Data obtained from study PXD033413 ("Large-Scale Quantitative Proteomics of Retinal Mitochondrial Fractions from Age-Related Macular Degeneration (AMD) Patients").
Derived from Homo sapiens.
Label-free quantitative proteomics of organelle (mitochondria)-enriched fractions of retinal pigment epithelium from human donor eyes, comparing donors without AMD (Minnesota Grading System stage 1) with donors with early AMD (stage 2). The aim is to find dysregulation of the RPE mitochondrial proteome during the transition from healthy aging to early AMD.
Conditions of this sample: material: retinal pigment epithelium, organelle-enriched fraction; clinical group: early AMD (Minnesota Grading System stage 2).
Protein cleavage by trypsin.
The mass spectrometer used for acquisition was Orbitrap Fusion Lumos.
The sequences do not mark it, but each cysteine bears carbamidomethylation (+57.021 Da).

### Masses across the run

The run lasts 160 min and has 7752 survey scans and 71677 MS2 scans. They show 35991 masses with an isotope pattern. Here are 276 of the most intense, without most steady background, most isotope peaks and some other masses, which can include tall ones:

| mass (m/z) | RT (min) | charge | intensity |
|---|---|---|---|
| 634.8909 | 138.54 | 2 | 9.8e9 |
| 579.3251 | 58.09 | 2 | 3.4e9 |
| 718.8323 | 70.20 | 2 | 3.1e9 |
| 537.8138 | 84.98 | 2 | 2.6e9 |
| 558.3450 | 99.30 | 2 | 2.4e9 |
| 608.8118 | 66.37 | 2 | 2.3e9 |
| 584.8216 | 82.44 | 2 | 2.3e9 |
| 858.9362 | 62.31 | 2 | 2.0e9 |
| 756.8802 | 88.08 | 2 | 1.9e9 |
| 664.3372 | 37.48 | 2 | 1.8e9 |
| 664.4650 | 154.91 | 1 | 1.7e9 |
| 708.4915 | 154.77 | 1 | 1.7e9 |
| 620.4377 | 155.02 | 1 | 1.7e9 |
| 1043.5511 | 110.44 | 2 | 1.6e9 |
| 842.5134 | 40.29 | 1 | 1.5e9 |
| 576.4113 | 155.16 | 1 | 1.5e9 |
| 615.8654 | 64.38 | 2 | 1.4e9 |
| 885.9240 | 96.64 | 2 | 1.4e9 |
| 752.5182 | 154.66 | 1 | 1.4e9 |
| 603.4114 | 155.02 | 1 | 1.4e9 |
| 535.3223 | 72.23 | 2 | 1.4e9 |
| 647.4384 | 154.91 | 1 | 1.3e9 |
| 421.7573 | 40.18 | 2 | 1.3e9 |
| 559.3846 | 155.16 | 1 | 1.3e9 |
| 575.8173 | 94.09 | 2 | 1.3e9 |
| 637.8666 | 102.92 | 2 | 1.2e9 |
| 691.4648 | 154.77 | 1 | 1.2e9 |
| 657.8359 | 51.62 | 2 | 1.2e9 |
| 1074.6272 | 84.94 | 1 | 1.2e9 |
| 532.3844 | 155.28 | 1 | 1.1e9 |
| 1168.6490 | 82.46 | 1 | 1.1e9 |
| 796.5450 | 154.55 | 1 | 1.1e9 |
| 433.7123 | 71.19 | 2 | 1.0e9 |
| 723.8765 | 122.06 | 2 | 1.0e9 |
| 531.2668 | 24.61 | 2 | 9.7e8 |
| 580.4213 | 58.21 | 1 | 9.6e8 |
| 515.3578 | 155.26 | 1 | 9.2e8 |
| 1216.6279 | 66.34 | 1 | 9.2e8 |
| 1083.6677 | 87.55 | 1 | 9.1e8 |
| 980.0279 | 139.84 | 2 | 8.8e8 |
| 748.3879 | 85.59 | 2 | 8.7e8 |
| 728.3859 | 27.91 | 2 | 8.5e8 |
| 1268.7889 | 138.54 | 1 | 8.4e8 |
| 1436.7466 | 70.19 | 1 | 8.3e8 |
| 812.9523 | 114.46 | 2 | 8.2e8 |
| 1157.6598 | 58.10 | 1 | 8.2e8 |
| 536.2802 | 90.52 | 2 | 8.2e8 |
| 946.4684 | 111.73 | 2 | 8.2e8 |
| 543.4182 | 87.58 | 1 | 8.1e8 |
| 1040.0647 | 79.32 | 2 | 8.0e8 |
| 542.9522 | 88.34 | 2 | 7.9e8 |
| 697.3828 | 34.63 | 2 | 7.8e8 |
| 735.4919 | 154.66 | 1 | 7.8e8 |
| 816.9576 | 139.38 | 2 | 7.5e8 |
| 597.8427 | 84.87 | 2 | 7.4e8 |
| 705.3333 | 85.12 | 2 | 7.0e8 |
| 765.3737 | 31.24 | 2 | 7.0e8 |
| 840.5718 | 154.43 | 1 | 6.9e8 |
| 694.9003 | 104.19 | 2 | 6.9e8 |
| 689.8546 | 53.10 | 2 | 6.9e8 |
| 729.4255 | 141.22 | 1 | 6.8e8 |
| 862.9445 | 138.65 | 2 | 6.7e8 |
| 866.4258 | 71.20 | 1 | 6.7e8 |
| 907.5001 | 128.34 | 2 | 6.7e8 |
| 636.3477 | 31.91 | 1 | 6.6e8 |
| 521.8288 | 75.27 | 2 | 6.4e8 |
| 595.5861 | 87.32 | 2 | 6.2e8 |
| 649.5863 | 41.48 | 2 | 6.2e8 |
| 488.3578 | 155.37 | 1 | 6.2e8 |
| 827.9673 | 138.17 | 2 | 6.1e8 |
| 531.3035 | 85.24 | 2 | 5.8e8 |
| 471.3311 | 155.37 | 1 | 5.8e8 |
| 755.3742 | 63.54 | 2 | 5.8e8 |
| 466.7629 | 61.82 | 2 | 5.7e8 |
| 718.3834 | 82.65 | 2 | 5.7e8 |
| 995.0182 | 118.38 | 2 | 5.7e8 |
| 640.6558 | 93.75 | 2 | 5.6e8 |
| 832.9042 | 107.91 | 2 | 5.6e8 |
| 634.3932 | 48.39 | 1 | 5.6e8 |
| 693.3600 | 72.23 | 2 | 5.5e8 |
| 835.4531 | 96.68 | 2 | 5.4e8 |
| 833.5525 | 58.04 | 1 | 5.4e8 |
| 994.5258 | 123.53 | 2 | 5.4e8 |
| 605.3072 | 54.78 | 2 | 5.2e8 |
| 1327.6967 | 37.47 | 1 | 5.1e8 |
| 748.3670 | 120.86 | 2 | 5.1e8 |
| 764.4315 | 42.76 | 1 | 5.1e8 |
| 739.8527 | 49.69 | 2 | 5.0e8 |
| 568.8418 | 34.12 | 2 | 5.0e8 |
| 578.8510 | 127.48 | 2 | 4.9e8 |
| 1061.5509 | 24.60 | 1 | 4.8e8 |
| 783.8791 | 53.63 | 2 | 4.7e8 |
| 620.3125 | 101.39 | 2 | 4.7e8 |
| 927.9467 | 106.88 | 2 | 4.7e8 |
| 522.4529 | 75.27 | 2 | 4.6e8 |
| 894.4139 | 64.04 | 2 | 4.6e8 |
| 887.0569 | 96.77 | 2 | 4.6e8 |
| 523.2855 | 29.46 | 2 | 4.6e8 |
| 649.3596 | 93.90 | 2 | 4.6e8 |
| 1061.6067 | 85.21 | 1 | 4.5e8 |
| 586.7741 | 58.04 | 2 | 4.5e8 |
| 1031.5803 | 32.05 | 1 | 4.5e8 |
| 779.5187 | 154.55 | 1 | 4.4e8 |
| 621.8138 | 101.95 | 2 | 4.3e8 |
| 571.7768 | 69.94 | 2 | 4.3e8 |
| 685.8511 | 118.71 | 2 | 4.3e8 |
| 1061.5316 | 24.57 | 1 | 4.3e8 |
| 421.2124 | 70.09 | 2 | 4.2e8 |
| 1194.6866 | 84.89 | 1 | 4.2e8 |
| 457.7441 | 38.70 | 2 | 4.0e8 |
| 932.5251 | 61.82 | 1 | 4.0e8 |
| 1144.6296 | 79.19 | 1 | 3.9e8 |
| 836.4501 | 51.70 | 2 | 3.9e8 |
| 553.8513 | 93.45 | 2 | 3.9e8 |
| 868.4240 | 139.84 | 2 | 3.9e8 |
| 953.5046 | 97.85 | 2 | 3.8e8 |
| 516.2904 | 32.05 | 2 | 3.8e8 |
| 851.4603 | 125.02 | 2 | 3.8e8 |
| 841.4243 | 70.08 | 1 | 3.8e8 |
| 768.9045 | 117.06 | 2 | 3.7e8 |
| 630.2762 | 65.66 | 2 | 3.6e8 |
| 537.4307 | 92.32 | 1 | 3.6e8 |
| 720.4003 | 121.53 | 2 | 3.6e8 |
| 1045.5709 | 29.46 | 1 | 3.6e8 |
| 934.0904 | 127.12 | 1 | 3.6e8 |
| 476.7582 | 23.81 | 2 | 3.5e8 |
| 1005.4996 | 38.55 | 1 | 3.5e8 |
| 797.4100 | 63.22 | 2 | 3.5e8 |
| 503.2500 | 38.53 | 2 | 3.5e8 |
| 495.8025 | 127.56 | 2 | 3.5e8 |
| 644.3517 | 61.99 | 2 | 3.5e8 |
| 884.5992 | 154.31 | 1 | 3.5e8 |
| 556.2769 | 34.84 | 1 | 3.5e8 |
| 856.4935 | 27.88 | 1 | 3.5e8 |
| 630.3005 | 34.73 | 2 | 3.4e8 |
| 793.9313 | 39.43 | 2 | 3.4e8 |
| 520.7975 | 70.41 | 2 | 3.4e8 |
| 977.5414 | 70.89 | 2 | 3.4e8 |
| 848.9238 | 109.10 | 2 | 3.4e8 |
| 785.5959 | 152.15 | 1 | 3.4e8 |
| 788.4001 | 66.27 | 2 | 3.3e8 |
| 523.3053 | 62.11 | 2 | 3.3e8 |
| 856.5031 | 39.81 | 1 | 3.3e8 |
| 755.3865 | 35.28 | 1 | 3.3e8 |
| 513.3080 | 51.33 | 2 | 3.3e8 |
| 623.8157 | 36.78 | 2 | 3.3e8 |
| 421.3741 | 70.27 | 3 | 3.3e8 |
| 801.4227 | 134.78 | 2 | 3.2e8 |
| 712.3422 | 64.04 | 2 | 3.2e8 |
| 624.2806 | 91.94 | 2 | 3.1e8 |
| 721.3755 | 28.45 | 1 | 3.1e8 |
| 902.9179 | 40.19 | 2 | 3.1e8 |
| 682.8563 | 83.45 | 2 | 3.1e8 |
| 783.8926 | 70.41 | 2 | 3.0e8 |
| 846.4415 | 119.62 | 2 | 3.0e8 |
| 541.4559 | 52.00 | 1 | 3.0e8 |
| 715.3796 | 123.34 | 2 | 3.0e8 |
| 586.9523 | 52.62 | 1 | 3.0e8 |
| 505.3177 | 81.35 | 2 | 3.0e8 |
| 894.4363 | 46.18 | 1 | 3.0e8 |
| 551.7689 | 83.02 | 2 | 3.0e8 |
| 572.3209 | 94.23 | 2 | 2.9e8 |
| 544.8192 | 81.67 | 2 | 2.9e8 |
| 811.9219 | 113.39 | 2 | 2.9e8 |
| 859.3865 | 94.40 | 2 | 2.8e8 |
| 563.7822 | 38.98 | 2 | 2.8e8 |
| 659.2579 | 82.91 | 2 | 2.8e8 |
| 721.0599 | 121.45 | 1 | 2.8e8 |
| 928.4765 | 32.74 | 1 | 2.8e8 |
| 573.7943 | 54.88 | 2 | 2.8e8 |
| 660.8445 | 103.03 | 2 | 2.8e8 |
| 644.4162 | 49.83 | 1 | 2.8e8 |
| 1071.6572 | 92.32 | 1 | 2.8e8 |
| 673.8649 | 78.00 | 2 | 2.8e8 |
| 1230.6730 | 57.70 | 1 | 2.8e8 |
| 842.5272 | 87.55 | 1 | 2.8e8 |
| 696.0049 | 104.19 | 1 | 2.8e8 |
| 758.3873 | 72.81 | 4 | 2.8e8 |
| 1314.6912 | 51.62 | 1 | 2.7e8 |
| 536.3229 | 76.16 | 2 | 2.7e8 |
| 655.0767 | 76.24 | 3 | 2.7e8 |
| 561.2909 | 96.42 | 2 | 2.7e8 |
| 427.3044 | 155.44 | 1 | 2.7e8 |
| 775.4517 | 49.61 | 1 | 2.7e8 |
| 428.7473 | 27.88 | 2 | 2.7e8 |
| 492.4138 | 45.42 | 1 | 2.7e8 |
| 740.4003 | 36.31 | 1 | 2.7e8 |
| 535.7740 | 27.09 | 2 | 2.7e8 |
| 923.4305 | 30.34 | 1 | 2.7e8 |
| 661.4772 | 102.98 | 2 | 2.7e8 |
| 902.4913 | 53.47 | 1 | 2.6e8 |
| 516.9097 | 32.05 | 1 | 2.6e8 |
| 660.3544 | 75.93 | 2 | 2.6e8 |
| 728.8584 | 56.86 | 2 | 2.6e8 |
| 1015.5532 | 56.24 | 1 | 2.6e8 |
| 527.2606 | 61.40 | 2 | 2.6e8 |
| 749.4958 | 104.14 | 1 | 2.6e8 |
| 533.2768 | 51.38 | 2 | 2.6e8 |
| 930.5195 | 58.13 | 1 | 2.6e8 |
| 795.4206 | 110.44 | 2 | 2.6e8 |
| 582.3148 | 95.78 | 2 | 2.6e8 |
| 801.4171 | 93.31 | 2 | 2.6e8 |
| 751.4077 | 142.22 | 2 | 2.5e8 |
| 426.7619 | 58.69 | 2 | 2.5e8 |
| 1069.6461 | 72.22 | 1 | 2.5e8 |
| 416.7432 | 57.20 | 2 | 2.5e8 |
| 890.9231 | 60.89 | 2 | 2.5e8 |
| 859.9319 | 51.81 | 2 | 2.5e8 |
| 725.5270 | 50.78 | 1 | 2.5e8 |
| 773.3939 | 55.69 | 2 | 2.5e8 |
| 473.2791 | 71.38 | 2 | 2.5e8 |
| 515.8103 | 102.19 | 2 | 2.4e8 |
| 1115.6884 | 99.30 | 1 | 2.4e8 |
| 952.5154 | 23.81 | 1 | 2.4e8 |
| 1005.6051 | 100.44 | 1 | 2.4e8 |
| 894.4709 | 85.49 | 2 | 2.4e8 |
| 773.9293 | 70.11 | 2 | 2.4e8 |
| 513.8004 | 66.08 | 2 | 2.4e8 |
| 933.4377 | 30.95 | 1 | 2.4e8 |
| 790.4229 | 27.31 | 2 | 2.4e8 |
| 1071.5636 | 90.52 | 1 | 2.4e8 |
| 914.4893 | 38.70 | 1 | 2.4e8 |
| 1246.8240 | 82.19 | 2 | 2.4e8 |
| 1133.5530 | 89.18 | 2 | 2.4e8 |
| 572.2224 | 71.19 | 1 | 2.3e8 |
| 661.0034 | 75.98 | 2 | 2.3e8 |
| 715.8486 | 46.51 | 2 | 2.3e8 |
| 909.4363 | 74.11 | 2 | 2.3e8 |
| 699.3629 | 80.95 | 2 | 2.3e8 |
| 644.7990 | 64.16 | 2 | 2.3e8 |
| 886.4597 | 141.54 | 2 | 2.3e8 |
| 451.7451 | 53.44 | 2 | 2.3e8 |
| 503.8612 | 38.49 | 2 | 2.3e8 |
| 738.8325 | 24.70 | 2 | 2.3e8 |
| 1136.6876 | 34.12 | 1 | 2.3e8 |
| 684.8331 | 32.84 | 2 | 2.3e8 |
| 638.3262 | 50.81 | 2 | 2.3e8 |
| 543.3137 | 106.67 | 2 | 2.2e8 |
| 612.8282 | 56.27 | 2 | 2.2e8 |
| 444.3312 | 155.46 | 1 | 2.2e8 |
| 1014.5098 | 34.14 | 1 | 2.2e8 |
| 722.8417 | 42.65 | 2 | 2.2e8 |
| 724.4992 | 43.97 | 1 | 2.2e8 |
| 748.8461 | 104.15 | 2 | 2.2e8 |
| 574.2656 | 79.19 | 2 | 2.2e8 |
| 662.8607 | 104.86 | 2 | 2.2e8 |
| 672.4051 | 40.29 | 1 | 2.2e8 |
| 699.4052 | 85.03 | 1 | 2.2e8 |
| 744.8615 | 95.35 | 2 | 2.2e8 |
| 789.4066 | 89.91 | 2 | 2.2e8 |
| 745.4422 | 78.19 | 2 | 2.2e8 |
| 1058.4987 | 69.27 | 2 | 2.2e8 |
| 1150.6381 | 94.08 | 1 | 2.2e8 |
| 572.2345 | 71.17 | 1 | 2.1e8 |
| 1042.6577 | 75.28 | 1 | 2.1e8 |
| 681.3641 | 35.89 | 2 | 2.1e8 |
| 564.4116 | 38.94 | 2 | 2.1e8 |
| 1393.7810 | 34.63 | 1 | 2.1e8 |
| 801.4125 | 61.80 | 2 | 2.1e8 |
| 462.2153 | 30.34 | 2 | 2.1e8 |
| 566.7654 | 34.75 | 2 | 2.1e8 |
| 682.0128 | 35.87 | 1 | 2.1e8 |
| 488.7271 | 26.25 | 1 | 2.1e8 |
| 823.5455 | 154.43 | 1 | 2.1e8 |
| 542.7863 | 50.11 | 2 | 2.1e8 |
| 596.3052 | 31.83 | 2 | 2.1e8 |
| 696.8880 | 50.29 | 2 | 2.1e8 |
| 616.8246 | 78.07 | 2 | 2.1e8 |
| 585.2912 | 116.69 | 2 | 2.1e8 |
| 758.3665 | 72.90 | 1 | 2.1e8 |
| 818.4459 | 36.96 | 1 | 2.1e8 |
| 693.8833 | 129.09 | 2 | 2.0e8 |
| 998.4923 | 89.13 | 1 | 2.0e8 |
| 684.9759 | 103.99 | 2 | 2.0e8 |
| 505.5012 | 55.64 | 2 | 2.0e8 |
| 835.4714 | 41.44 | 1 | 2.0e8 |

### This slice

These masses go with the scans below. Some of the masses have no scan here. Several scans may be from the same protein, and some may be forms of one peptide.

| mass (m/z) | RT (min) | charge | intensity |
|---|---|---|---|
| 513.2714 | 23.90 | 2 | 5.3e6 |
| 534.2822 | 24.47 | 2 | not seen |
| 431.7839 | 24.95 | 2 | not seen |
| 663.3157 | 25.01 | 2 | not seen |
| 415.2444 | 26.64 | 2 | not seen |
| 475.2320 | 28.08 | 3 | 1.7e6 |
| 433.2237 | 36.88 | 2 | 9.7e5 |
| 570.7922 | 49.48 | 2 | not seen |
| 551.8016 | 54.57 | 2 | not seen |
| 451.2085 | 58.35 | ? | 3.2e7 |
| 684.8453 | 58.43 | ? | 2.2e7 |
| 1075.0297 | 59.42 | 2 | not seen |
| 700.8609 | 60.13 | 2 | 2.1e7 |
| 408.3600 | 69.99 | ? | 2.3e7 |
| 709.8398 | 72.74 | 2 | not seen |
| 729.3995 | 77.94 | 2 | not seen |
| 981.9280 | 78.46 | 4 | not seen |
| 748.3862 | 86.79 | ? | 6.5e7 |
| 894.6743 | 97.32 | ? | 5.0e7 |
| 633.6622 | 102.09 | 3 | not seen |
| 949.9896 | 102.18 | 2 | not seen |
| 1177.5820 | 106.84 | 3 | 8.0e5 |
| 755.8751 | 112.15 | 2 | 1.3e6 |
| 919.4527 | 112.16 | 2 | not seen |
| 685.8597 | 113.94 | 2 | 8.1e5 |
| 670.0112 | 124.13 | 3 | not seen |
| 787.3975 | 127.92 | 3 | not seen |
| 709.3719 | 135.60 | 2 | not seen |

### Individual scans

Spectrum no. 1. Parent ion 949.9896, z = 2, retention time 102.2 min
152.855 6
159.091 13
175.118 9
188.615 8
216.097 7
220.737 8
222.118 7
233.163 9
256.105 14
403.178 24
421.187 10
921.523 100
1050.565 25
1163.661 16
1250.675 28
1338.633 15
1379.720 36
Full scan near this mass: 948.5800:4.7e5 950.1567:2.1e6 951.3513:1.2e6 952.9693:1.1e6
Proposed peptides:
1) WSFVESLEPSHVVQVR | strong, 90%
Annotated peaks: 159.091 -> imm(W), 175.118 -> y1, 256.105 -> b2-H2O, 403.178 -> b3-H2O, 421.187 -> b3, 921.523 -> y8, 1050.565 -> y9, 1163.661 -> y10, 1250.675 -> y11, 1379.720 -> y12

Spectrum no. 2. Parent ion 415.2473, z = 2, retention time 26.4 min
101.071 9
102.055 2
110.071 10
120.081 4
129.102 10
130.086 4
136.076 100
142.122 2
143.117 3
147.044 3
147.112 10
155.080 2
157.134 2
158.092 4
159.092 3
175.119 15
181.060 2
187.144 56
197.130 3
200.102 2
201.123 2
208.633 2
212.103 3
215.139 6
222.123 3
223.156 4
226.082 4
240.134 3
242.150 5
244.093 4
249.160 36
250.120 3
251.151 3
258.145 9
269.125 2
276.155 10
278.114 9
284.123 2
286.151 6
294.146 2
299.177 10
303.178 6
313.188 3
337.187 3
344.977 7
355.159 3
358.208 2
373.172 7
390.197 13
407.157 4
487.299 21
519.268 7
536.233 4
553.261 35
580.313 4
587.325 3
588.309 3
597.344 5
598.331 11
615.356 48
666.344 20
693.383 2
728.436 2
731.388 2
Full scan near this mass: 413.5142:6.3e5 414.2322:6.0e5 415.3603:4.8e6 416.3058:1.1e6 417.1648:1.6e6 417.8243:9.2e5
Proposed peptides:
1) TLQAIQR | very strong, 99%
Annotated peaks: 101.071 -> imm(Q), 158.092 -> y1-NH3, 175.119 -> y1, 187.144 -> a2, 197.130 -> b2-H2O, 215.139 -> b2, 286.151 -> y2-NH3, 303.178 -> y2, 313.188 -> internal LQA, 487.299 -> y4, 598.331 -> y5-NH3, 615.356 -> y5, 728.436 -> y6

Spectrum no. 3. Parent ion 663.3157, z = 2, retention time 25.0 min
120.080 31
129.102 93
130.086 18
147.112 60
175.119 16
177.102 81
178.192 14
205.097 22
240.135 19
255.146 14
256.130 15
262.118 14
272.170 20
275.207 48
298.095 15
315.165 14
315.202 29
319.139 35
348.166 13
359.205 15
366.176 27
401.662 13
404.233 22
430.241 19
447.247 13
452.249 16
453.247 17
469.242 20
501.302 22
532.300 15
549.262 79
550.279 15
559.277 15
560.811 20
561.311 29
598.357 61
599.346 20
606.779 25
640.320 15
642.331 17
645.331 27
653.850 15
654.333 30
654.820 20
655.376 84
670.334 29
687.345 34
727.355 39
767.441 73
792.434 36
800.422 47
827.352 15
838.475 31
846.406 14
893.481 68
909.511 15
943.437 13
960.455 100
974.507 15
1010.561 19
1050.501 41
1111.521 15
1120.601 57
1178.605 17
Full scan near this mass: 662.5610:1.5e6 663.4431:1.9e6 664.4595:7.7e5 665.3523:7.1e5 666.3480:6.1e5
Proposed peptides:
1) LDHCLQEASPR | very strong, 99%
Annotated peaks: 175.119 -> y1, 255.146 -> y2-NH3, 256.130 -> internal ASP, 272.170 -> y2, 348.166 -> b3-H2O, 359.205 -> y3, 366.176 -> b3, 430.241 -> y4, 549.262 -> y9^2, 559.277 -> y5, 606.779 -> y10^2, 687.345 -> y6, 800.422 -> y7, 943.437 -> y8-NH3, 960.455 -> y8
Likely also present: GFGGITHGPPEKK, charge 2, m/z 662.85; its peaks: 147.112 -> y1, 205.097 -> b2, 262.118 -> b3, 275.207 -> y2, 319.139 -> b4, 501.302 -> y4, 598.357 -> y5, 655.376 -> y6, 670.334 -> b7, 727.355 -> b8, 792.434 -> y7, 893.481 -> y8, 1050.501 -> b11

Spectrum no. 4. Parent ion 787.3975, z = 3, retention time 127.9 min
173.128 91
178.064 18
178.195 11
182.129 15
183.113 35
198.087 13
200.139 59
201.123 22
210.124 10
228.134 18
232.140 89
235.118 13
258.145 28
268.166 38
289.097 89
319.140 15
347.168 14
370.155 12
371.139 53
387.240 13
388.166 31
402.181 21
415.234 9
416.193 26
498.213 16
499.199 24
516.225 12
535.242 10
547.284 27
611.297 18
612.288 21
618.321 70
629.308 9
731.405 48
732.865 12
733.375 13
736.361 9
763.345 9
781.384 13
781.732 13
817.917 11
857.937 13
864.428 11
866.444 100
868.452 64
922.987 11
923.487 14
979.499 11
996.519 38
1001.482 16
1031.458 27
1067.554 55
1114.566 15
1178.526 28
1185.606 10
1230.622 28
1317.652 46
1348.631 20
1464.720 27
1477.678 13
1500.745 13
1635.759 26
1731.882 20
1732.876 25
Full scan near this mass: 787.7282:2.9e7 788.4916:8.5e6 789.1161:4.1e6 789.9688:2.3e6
Proposed peptides:
1) QVCQLPGLFSYAQHIASIDGR | very strong, 99%
Annotated peaks: 200.139 -> a2, 210.124 -> b2-H2O, 228.134 -> b2, 232.140 -> y2, 268.166 -> internal LPG, 289.097 -> internal CQ, 347.168 -> y3, 370.155 -> b3-H2O, 371.139 -> b3-NH3, 388.166 -> b3, 402.181 -> internal CQL, 415.234 -> internal PGLF, 498.213 -> b4-H2O, 499.199 -> b4-NH3, 516.225 -> b4, 547.284 -> y5, 611.297 -> b5-H2O, 618.321 -> y6, 629.308 -> b5, 731.405 -> y7, 732.865 -> y13^2, 817.917 -> y15^2, 857.937 -> y16-NH3^2, 866.444 -> y16^2, 922.987 -> y17^2, 923.487 -> y17^2 13C, 979.499 -> y9-NH3, 996.519 -> y9, 1067.554 -> y10, 1230.622 -> y11, 1317.652 -> y12, 1464.720 -> y13, 1731.882 -> y16, 1732.876 -> y16 13C
Likely also present: TVGLGDAISAEGLFYSEVHPHY, charge 3, m/z 788.05; its peaks: 201.123 -> b2, 258.145 -> b3, 319.140 -> y2, 416.193 -> y3, 1031.458 -> y8, 1178.526 -> y9, 1348.631 -> y11, 1477.678 -> y12

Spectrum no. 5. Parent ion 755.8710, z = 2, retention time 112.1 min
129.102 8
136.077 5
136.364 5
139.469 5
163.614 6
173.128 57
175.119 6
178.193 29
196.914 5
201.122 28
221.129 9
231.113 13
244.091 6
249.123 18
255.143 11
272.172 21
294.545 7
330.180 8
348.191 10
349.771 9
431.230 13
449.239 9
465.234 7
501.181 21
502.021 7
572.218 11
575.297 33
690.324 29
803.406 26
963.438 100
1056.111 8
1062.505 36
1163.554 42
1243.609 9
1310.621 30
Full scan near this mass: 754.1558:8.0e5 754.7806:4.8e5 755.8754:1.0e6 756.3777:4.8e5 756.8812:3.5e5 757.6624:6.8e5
Proposed peptides:
1) SIFTVCLDATMPR | very strong, 99%
Annotated peaks: 173.128 -> a2, 175.119 -> y1, 201.122 -> b2, 221.129 -> internal FT-CO, 231.113 -> internal FT-H2O, 249.123 -> internal FT, 255.143 -> y2-NH3, 272.172 -> y2, 330.180 -> b3-H2O, 348.191 -> b3, 431.230 -> b4-H2O, 449.239 -> b4, 575.297 -> y5, 690.324 -> y6, 803.406 -> y7, 963.438 -> y8, 1062.505 -> y9, 1163.554 -> y10, 1310.621 -> y11

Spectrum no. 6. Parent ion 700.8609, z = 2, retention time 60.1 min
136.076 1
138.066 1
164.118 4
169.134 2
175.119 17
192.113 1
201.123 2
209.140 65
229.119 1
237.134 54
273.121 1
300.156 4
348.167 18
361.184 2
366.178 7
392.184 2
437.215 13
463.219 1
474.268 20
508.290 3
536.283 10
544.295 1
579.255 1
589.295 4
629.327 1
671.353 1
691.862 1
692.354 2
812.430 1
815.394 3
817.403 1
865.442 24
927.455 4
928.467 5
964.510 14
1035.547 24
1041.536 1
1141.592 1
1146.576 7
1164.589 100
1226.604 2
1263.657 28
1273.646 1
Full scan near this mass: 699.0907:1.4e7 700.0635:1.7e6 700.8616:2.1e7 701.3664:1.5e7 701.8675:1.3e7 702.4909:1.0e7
Proposed peptides:
1) HVEAVYIDIADR | very strong, 99%
Annotated peaks: 136.076 -> imm(Y), 175.119 -> y1, 201.123 -> internal VE-CO, 209.140 -> a2, 229.119 -> internal VE, 237.134 -> b2, 273.121 -> y2-NH3, 300.156 -> internal VEA, 348.167 -> b3-H2O, 361.184 -> y3, 366.178 -> b3, 392.184 -> internal YID, 437.215 -> b4, 463.219 -> internal EAVY, 474.268 -> y4, 508.290 -> a5, 536.283 -> b5, 589.295 -> y5, 691.862 -> precursor-H2O^2, 692.354 -> precursor-NH3^2, 812.430 -> b7, 865.442 -> y7, 927.455 -> b8, 964.510 -> y8, 1035.547 -> y9, 1146.576 -> y10-H2O, 1164.589 -> y10, 1226.604 -> b11, 1263.657 -> y11

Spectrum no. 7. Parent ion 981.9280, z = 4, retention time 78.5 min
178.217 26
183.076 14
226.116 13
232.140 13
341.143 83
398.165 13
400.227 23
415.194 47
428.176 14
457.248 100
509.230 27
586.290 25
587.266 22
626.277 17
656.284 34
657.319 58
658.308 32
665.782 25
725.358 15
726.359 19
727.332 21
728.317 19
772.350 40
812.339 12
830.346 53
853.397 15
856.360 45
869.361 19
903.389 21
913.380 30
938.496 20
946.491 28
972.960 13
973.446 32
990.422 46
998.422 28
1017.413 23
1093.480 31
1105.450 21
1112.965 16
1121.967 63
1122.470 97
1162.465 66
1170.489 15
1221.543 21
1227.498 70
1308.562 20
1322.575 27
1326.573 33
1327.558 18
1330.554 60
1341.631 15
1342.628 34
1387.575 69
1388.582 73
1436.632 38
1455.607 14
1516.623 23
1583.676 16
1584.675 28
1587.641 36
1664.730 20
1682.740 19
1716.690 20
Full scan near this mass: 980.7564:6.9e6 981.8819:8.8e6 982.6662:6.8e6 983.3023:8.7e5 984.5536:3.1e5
Proposed peptides: none found

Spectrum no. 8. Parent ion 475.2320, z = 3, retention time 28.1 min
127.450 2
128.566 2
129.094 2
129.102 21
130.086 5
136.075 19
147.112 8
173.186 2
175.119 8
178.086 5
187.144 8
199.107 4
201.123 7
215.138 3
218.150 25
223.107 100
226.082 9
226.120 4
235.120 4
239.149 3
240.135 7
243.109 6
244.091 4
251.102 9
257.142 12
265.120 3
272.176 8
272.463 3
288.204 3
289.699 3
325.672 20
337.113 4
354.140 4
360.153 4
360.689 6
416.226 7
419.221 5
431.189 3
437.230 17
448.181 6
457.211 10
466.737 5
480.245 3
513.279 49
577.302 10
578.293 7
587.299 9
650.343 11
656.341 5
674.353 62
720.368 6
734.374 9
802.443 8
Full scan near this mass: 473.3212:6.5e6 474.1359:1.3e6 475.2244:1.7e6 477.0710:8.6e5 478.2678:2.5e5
Proposed peptides:
1) SYENQKPPFDAK | very strong, 99%
Annotated peaks: 129.102 -> y1-H2O, 130.086 -> y1-NH3, 136.075 -> imm(Y), 147.112 -> y1, 201.123 -> y2-NH3, 218.150 -> y2, 223.107 -> a2, 226.082 -> internal EN-H2O, 243.109 -> internal NQ, 244.091 -> internal EN, 251.102 -> b2, 360.153 -> internal PFD, 431.189 -> internal PFDA, 457.211 -> internal PPFD, 480.245 -> y4, 577.302 -> y5, 578.293 -> y10-H2O^2, 587.299 -> y10^2, 656.341 -> y6-H2O, 674.353 -> y6, 802.443 -> y7

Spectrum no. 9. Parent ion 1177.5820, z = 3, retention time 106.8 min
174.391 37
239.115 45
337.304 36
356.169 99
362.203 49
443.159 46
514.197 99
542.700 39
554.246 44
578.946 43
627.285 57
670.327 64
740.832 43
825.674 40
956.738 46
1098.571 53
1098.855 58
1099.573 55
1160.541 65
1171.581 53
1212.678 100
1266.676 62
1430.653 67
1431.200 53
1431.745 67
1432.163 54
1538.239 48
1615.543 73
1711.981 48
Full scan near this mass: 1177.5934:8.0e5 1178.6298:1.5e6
Proposed peptides: no confident match

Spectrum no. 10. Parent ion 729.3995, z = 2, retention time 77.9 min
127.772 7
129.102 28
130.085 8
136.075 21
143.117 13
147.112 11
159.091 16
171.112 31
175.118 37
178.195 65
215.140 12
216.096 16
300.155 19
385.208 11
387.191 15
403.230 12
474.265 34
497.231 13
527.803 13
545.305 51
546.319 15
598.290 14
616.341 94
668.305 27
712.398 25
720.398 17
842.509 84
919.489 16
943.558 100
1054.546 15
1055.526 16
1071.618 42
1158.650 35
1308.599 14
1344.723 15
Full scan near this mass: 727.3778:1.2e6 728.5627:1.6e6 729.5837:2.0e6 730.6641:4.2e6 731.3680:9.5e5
Proposed peptides:
1) LGESQTLLAAAVER | very strong, 99%
Annotated peaks: 143.117 -> a2, 171.112 -> b2, 175.118 -> y1, 215.140 -> internal TL, 216.096 -> internal SQ, 300.155 -> b3, 387.191 -> b4, 403.230 -> y3, 474.265 -> y4, 497.231 -> b5-H2O, 527.803 -> y10-NH3^2, 545.305 -> y5, 598.290 -> b6-H2O, 616.341 -> y6, 712.398 -> y7-NH3, 720.398 -> precursor-H2O^2, 842.509 -> y8, 943.558 -> y9, 1071.618 -> y10, 1158.650 -> y11, 1344.723 -> y13

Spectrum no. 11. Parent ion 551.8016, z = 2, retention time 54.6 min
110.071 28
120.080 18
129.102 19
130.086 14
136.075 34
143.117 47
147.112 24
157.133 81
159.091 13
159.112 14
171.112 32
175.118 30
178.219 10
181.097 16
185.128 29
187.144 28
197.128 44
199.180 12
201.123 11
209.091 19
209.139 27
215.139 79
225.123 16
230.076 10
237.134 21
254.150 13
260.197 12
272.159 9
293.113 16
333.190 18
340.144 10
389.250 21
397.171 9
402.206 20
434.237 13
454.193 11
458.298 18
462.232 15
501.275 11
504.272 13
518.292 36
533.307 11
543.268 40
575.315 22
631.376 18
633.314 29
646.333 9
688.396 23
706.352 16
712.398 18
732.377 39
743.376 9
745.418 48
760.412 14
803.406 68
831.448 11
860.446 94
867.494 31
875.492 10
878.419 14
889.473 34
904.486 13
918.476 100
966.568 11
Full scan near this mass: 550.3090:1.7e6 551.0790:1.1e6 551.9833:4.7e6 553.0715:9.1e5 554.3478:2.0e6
Proposed peptides:
1) AISVVEEDLK | very strong, 99%
Annotated peaks: 129.102 -> y1-H2O, 130.086 -> y1-NH3, 147.112 -> y1, 157.133 -> a2, 185.128 -> b2, 254.150 -> b3-H2O, 260.197 -> y2, 272.159 -> b3, 504.272 -> y4, 633.314 -> y5, 732.377 -> y6, 831.448 -> y7, 918.476 -> y8

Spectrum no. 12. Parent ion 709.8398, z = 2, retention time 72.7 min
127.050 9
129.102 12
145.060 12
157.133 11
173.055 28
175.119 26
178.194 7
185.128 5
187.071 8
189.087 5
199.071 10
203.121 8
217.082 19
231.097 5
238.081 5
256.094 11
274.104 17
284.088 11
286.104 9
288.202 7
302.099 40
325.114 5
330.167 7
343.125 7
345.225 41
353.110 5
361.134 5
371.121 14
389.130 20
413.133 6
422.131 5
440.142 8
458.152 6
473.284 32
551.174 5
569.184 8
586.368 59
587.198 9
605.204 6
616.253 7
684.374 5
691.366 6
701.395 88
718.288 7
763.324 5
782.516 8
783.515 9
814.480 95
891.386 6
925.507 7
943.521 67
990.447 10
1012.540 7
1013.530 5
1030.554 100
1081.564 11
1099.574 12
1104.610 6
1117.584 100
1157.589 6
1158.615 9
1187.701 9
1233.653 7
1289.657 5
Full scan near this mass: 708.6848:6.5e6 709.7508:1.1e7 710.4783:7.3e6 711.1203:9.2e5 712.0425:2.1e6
Proposed peptides:
1) N(deam)GESSELDLQGIR | very strong, 99%
Annotated peaks: 145.060 -> a2, 173.055 -> b2, 175.119 -> y1, 187.071 -> internal GE, 189.087 -> internal ES-CO, 199.071 -> internal ES-H2O, 217.082 -> internal ES, 274.104 -> a3, 284.088 -> b3-H2O, 288.202 -> y2, 302.099 -> b3, 330.167 -> internal SEL, 345.225 -> y3, 361.134 -> a4, 371.121 -> b4-H2O, 389.130 -> b4, 458.152 -> b5-H2O, 473.284 -> y4, 586.368 -> y5, 587.198 -> b6-H2O, 605.204 -> b6, 684.374 -> y6-NH3, 701.395 -> y6, 718.288 -> b7, 814.480 -> y7, 925.507 -> y8-H2O, 943.521 -> y8, 1012.540 -> y9-H2O, 1013.530 -> y9-NH3, 1030.554 -> y9, 1099.574 -> y10-H2O, 1117.584 -> y10

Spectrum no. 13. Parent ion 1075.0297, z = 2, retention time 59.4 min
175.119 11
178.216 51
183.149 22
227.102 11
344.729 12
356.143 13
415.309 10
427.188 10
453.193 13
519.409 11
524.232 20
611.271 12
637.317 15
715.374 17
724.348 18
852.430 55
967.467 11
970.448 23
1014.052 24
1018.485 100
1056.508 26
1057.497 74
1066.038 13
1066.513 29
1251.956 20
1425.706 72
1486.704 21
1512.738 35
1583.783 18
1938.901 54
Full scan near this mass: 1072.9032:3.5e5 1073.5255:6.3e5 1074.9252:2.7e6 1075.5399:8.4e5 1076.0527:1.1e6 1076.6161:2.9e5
Proposed peptides:
1) LPPEEASPYVVDHGESGPLR | very strong, 99%
Annotated peaks: 175.119 -> y1, 183.149 -> a2, 227.102 -> internal PE, 356.143 -> internal PEE, 453.193 -> internal PPEE, 524.232 -> internal PPEEA, 637.317 -> b6, 715.374 -> y7, 724.348 -> b7, 852.430 -> y8, 967.467 -> y9, 1018.485 -> y19^2, 1066.038 -> precursor-H2O^2, 1066.513 -> y10, 1425.706 -> y13, 1512.738 -> y14, 1583.783 -> y15, 1938.901 -> y18

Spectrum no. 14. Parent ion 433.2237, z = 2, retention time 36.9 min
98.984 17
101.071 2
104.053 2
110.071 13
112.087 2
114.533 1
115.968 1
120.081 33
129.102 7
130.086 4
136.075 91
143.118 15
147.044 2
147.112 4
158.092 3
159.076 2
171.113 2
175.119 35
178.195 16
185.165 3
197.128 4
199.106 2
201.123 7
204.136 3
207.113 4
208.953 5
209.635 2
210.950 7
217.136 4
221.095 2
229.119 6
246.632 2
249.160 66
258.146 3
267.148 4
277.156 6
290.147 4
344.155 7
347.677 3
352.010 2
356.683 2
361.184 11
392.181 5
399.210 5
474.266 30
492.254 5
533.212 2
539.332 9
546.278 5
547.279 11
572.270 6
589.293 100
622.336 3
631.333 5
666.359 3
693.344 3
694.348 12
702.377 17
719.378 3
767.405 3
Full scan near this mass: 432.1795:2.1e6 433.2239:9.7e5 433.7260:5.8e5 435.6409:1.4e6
Against scan 6, the neutral mass is about 535.27 Da lighter. Recurring here: scan 6's y1, y3, y4 and y5. Shifted by that mass: that scan's b7 to 277.156 (b2 here), b8 to 392.181 (b3 here).
Proposed peptides:
1) YIDIADR | very strong, 99%
Annotated peaks: 112.087 -> imm(R-NH3), 136.075 -> imm(Y), 158.092 -> y1-NH3, 175.119 -> y1, 201.123 -> internal ID-CO, 229.119 -> internal ID, 249.160 -> a2, 277.156 -> b2, 290.147 -> y2, 344.155 -> y3-NH3, 361.184 -> y3, 392.181 -> b3, 474.266 -> y4, 572.270 -> y5-NH3, 589.293 -> y5, 702.377 -> y6

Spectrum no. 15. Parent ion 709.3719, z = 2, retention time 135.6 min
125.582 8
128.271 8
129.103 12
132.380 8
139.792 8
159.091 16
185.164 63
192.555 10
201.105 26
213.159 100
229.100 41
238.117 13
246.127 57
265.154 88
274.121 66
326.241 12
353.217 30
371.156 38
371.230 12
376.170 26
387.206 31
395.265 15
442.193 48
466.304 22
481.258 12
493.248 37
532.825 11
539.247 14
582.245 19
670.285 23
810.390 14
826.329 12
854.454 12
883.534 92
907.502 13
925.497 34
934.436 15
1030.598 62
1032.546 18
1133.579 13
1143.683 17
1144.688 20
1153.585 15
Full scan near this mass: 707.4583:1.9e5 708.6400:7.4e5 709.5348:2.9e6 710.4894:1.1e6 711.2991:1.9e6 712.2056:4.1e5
Proposed peptides:
1) VIISAPSADAPMFV | strong, 90%
Annotated peaks: 185.164 -> a2, 213.159 -> b2, 265.154 -> y2, 326.241 -> b3, 371.156 -> internal PSAD, 376.170 -> internal PMF, 395.265 -> b4-H2O, 442.193 -> internal PSADA, 466.304 -> b5-H2O, 493.248 -> y4, 539.247 -> internal PSADAP, 854.454 -> b9, 907.502 -> b10-H2O, 925.497 -> b10, 934.436 -> y9, 1153.585 -> b12

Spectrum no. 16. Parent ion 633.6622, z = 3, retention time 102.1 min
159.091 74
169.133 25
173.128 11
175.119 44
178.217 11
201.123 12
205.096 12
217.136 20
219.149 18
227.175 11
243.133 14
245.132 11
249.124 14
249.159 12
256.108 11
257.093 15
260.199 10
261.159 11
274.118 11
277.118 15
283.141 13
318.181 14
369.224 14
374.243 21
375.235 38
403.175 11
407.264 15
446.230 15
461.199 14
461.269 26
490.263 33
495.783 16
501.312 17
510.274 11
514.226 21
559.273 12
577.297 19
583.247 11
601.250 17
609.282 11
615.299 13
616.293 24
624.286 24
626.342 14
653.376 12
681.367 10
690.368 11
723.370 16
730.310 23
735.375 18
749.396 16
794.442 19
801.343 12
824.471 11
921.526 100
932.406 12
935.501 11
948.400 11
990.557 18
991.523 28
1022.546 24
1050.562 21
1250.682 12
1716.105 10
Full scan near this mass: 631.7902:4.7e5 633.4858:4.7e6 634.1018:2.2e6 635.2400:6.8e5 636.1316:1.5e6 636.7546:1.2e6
Same neutral mass as scan 1, in a different charge state and at about the same time. Shared peaks include scan 1's y1, y8, y9 and y11.
Proposed peptides:
1) WSFVESLEPSHVVQVR | very strong, 99%
Annotated peaks: 159.091 -> imm(W), 175.119 -> y1, 256.108 -> b2-H2O, 274.118 -> b2, 369.224 -> y6^2, 403.175 -> b3-H2O, 461.269 -> y8^2, 501.312 -> y4, 681.367 -> y12-H2O^2, 690.368 -> y12^2, 824.471 -> y7, 921.526 -> y8, 1050.562 -> y9, 1250.682 -> y11

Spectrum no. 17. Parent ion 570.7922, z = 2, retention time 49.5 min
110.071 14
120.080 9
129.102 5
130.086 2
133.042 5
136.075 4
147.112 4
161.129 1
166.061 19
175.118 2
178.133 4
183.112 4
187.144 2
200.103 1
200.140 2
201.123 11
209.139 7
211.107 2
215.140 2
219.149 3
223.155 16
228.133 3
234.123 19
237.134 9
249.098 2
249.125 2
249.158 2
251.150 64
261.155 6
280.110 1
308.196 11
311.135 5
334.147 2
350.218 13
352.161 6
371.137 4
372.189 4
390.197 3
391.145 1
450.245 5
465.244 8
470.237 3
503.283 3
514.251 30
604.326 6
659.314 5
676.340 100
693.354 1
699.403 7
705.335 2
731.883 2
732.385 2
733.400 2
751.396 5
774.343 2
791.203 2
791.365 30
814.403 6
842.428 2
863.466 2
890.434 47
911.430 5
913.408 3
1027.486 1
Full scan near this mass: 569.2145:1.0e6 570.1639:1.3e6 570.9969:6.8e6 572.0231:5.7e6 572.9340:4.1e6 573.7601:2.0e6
Proposed peptides:
1) LHVDPE(me)NFR | weak, 45%
2) LHVDPENFR(me) | very weak, 25%
Localization is not certain.
Annotated peaks (top candidate): 110.071 -> imm(H), 120.080 -> imm(F), 175.118 -> y1, 209.139 -> internal HV-CO, 223.155 -> a2, 237.134 -> internal HV, 251.150 -> b2, 350.218 -> b3, 352.161 -> internal HVD, 465.244 -> b4, 514.251 -> y8^2, 659.314 -> y5-NH3, 676.340 -> y5, 774.343 -> y6-NH3, 791.365 -> y6, 890.434 -> y7, 1027.486 -> y8

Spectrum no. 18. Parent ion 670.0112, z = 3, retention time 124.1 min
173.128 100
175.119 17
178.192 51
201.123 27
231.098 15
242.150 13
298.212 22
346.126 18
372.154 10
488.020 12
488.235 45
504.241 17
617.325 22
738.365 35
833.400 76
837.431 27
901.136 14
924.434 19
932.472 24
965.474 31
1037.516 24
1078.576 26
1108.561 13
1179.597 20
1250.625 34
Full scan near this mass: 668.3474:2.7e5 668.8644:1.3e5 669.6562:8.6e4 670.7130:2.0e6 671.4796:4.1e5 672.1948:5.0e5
Proposed peptides:
1) SLTEDVLAAALADHLPEDK | strong, 90%
Annotated peaks: 173.128 -> a2, 201.123 -> b2, 231.098 -> internal TE, 488.235 -> y4, 738.365 -> y6, 924.434 -> y8, 1037.516 -> y9, 1108.561 -> y10, 1179.597 -> y11, 1250.625 -> y12

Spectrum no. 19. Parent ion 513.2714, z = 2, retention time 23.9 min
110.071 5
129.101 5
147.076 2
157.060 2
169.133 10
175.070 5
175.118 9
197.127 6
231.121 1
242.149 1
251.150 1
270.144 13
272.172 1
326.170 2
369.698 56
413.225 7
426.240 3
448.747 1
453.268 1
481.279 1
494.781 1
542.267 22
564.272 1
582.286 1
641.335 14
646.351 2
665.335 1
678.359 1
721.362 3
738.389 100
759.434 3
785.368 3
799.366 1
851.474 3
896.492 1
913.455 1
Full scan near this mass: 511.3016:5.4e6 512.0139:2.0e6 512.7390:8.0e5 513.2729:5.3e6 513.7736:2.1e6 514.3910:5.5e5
Proposed peptides:
1) SSIPVETHR | very strong, 99%
Annotated peaks: 110.071 -> imm(H), 147.076 -> a2, 157.060 -> b2-H2O, 169.133 -> internal PV-CO, 175.070 -> b2, 175.118 -> y1, 197.127 -> internal PV, 270.144 -> b3-H2O, 326.170 -> internal PVE, 369.698 -> y6^2, 413.225 -> y3, 426.240 -> y7^2, 542.267 -> y4, 564.272 -> internal PVETH, 641.335 -> y5, 721.362 -> y6-NH3, 738.389 -> y6, 851.474 -> y7

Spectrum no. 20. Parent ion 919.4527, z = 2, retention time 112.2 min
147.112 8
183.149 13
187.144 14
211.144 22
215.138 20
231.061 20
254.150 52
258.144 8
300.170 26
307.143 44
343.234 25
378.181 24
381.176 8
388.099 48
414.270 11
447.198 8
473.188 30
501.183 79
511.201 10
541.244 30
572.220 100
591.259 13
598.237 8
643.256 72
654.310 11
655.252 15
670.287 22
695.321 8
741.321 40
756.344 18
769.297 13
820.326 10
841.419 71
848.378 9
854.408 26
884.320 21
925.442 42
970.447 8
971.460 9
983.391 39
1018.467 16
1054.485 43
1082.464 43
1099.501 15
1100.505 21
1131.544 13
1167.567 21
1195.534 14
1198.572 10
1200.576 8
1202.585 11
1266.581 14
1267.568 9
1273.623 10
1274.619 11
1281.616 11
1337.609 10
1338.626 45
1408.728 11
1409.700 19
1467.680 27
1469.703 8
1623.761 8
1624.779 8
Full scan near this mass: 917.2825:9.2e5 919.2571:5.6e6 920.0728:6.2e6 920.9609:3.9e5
Proposed peptides:
1) LTGVEGNLEALAEYACK | very strong, 99%
Annotated peaks: 147.112 -> y1, 187.144 -> a2, 215.138 -> b2, 254.150 -> b3-H2O, 258.144 -> internal TGV, 307.143 -> y2, 378.181 -> y3, 541.244 -> y4, 654.310 -> b7-NH3, 670.287 -> y5, 741.321 -> y6, 854.408 -> y7, 925.442 -> y8, 1054.485 -> y9, 1167.567 -> y10, 1281.616 -> y11, 1338.626 -> y12, 1467.680 -> y13, 1623.761 -> y15

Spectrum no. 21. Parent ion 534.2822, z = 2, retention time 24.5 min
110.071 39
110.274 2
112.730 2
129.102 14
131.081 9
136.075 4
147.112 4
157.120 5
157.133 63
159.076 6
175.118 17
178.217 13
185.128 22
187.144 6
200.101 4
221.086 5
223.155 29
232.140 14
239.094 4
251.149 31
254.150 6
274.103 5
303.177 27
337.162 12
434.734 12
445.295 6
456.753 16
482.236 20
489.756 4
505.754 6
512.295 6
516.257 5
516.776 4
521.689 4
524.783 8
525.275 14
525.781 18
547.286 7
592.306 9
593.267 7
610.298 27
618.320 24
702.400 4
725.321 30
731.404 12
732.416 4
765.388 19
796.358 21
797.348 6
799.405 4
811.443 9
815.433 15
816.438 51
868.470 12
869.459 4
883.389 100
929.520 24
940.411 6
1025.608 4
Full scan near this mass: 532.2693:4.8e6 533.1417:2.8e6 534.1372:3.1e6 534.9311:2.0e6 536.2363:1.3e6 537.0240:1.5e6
Relative to scan 4, the neutral mass is about 1292.62 Da lighter. Shared peaks include scan 4's y2, y5, y6 and y7.
Proposed peptides:
1) AQHIASIDGR | very strong, 99%
Annotated peaks: 110.071 -> imm(H), 175.118 -> y1, 200.101 -> b2, 232.140 -> y2, 337.162 -> b3, 434.734 -> y8^2, 489.756 -> y9-H2O^2, 525.275 -> precursor-H2O^2, 547.286 -> y5, 618.320 -> y6, 731.404 -> y7, 868.470 -> y8

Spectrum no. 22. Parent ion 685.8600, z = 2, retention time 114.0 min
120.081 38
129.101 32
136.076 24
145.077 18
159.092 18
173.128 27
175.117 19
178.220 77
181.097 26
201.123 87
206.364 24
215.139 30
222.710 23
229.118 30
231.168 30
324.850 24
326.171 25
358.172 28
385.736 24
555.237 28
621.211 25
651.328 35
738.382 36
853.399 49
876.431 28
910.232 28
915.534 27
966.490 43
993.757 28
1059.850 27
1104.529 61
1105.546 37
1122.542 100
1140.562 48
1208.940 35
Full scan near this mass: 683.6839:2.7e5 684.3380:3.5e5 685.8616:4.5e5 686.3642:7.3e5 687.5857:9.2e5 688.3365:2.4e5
Proposed peptides:
1) DLSVVHSDLSSIV | very strong, 99%
Annotated peaks: 201.123 -> a2, 229.118 -> b2, 231.168 -> y2, 326.171 -> b6^2, 738.382 -> b7, 853.399 -> b8, 966.490 -> b9, 1122.542 -> b11-H2O, 1140.562 -> b11

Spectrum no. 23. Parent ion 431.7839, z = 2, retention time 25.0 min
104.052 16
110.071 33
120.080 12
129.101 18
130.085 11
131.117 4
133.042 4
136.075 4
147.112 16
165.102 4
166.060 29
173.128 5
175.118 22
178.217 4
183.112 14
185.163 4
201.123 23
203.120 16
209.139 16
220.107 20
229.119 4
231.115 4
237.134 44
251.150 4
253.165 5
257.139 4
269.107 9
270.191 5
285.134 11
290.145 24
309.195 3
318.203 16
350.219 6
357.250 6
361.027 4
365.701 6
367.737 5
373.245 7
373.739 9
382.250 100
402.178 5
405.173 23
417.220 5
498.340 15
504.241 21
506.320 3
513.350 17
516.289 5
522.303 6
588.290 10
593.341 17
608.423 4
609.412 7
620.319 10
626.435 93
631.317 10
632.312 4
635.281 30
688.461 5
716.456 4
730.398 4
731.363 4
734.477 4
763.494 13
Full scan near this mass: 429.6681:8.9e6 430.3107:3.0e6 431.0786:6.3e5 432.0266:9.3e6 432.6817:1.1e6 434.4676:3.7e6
Proposed peptides:
1) VHLRPLK | very strong, 99%
Annotated peaks: 110.071 -> imm(H), 129.101 -> y1-H2O, 130.085 -> y1-NH3, 147.112 -> y1, 209.139 -> a2, 237.134 -> b2, 251.150 -> internal HL, 270.191 -> internal LR, 350.219 -> b3, 357.250 -> y3, 373.739 -> y6-NH3^2, 382.250 -> y6^2, 506.320 -> b4, 513.350 -> y4, 609.412 -> y5-NH3, 626.435 -> y5, 688.461 -> a6, 716.456 -> b6, 763.494 -> y6

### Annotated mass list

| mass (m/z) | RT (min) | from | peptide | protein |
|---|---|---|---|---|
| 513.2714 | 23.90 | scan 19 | SSIPVETHR | ATP13A1 |
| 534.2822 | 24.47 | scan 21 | AQHIASIDGR | MTCH2 |
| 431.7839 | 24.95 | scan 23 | VHLRPLK | AFG3L2 |
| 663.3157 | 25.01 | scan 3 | LDHCLQEASPR | GHDC |
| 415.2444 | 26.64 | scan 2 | TLQAIQR | CTNNAL1 |
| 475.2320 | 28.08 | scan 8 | SYENQKPPFDAK | POR |
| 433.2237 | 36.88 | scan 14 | YIDIADR | PITPNA |
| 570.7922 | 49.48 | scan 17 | LHVDPE(me)NFR (only a guess) | HBB (or a close relative), if the peptide is right |
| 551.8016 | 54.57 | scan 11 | AISVVEEDLK | MIA3 |
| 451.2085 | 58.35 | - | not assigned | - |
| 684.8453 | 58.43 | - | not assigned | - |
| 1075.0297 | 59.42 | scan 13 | LPPEEASPYVVDHGESGPLR | SEC24C |
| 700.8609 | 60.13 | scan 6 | HVEAVYIDIADR | PITPNA |
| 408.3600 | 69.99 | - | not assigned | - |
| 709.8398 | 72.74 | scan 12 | N(deam)GESSELDLQGIR | CNPY2 |
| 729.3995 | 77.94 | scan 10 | LGESQTLLAAAVER | TMF1 |
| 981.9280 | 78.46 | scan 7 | not assigned | - |
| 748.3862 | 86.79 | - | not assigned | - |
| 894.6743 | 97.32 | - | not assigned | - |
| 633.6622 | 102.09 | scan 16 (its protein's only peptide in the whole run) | WSFVESLEPSHVVQVR | MRPL45 (rests on one peptide) |
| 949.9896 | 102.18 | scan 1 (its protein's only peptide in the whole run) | WSFVESLEPSHVVQVR | MRPL45 (rests on one peptide) |
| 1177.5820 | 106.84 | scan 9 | not assigned | - |
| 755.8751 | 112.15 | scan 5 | SIFTVCLDATMPR | CRAT |
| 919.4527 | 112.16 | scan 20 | LTGVEGNLEALAEYACK | CTNNAL1 |
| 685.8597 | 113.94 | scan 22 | DLSVVHSDLSSIV | CTDNEP1 |
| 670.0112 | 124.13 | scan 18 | SLTEDVLAAALADHLPEDK | PIGS |
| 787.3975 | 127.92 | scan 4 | QVCQLPGLFSYAQHIASIDGR | MTCH2 |
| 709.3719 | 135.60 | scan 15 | VIISAPSADAPMFV | GAPDH |

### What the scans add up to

- Scans 2 and 20: 2 peptides of Alpha-catulin (CTNNAL1, Q9UBT7). These scans cover residues 64-70 and 423-439 of its 734 residues.
- Scans 4 and 21: 2 peptides of Mitochondrial carrier homolog 2 (MTCH2, Q9Y6C9). These scans cover residues 47-67 of its 303 residues.
- Scans 6 and 14: 2 peptides of Phosphatidylinositol transfer protein alpha isoform (PITPNA, Q00169). These scans cover residues 135-146 of its 270 residues.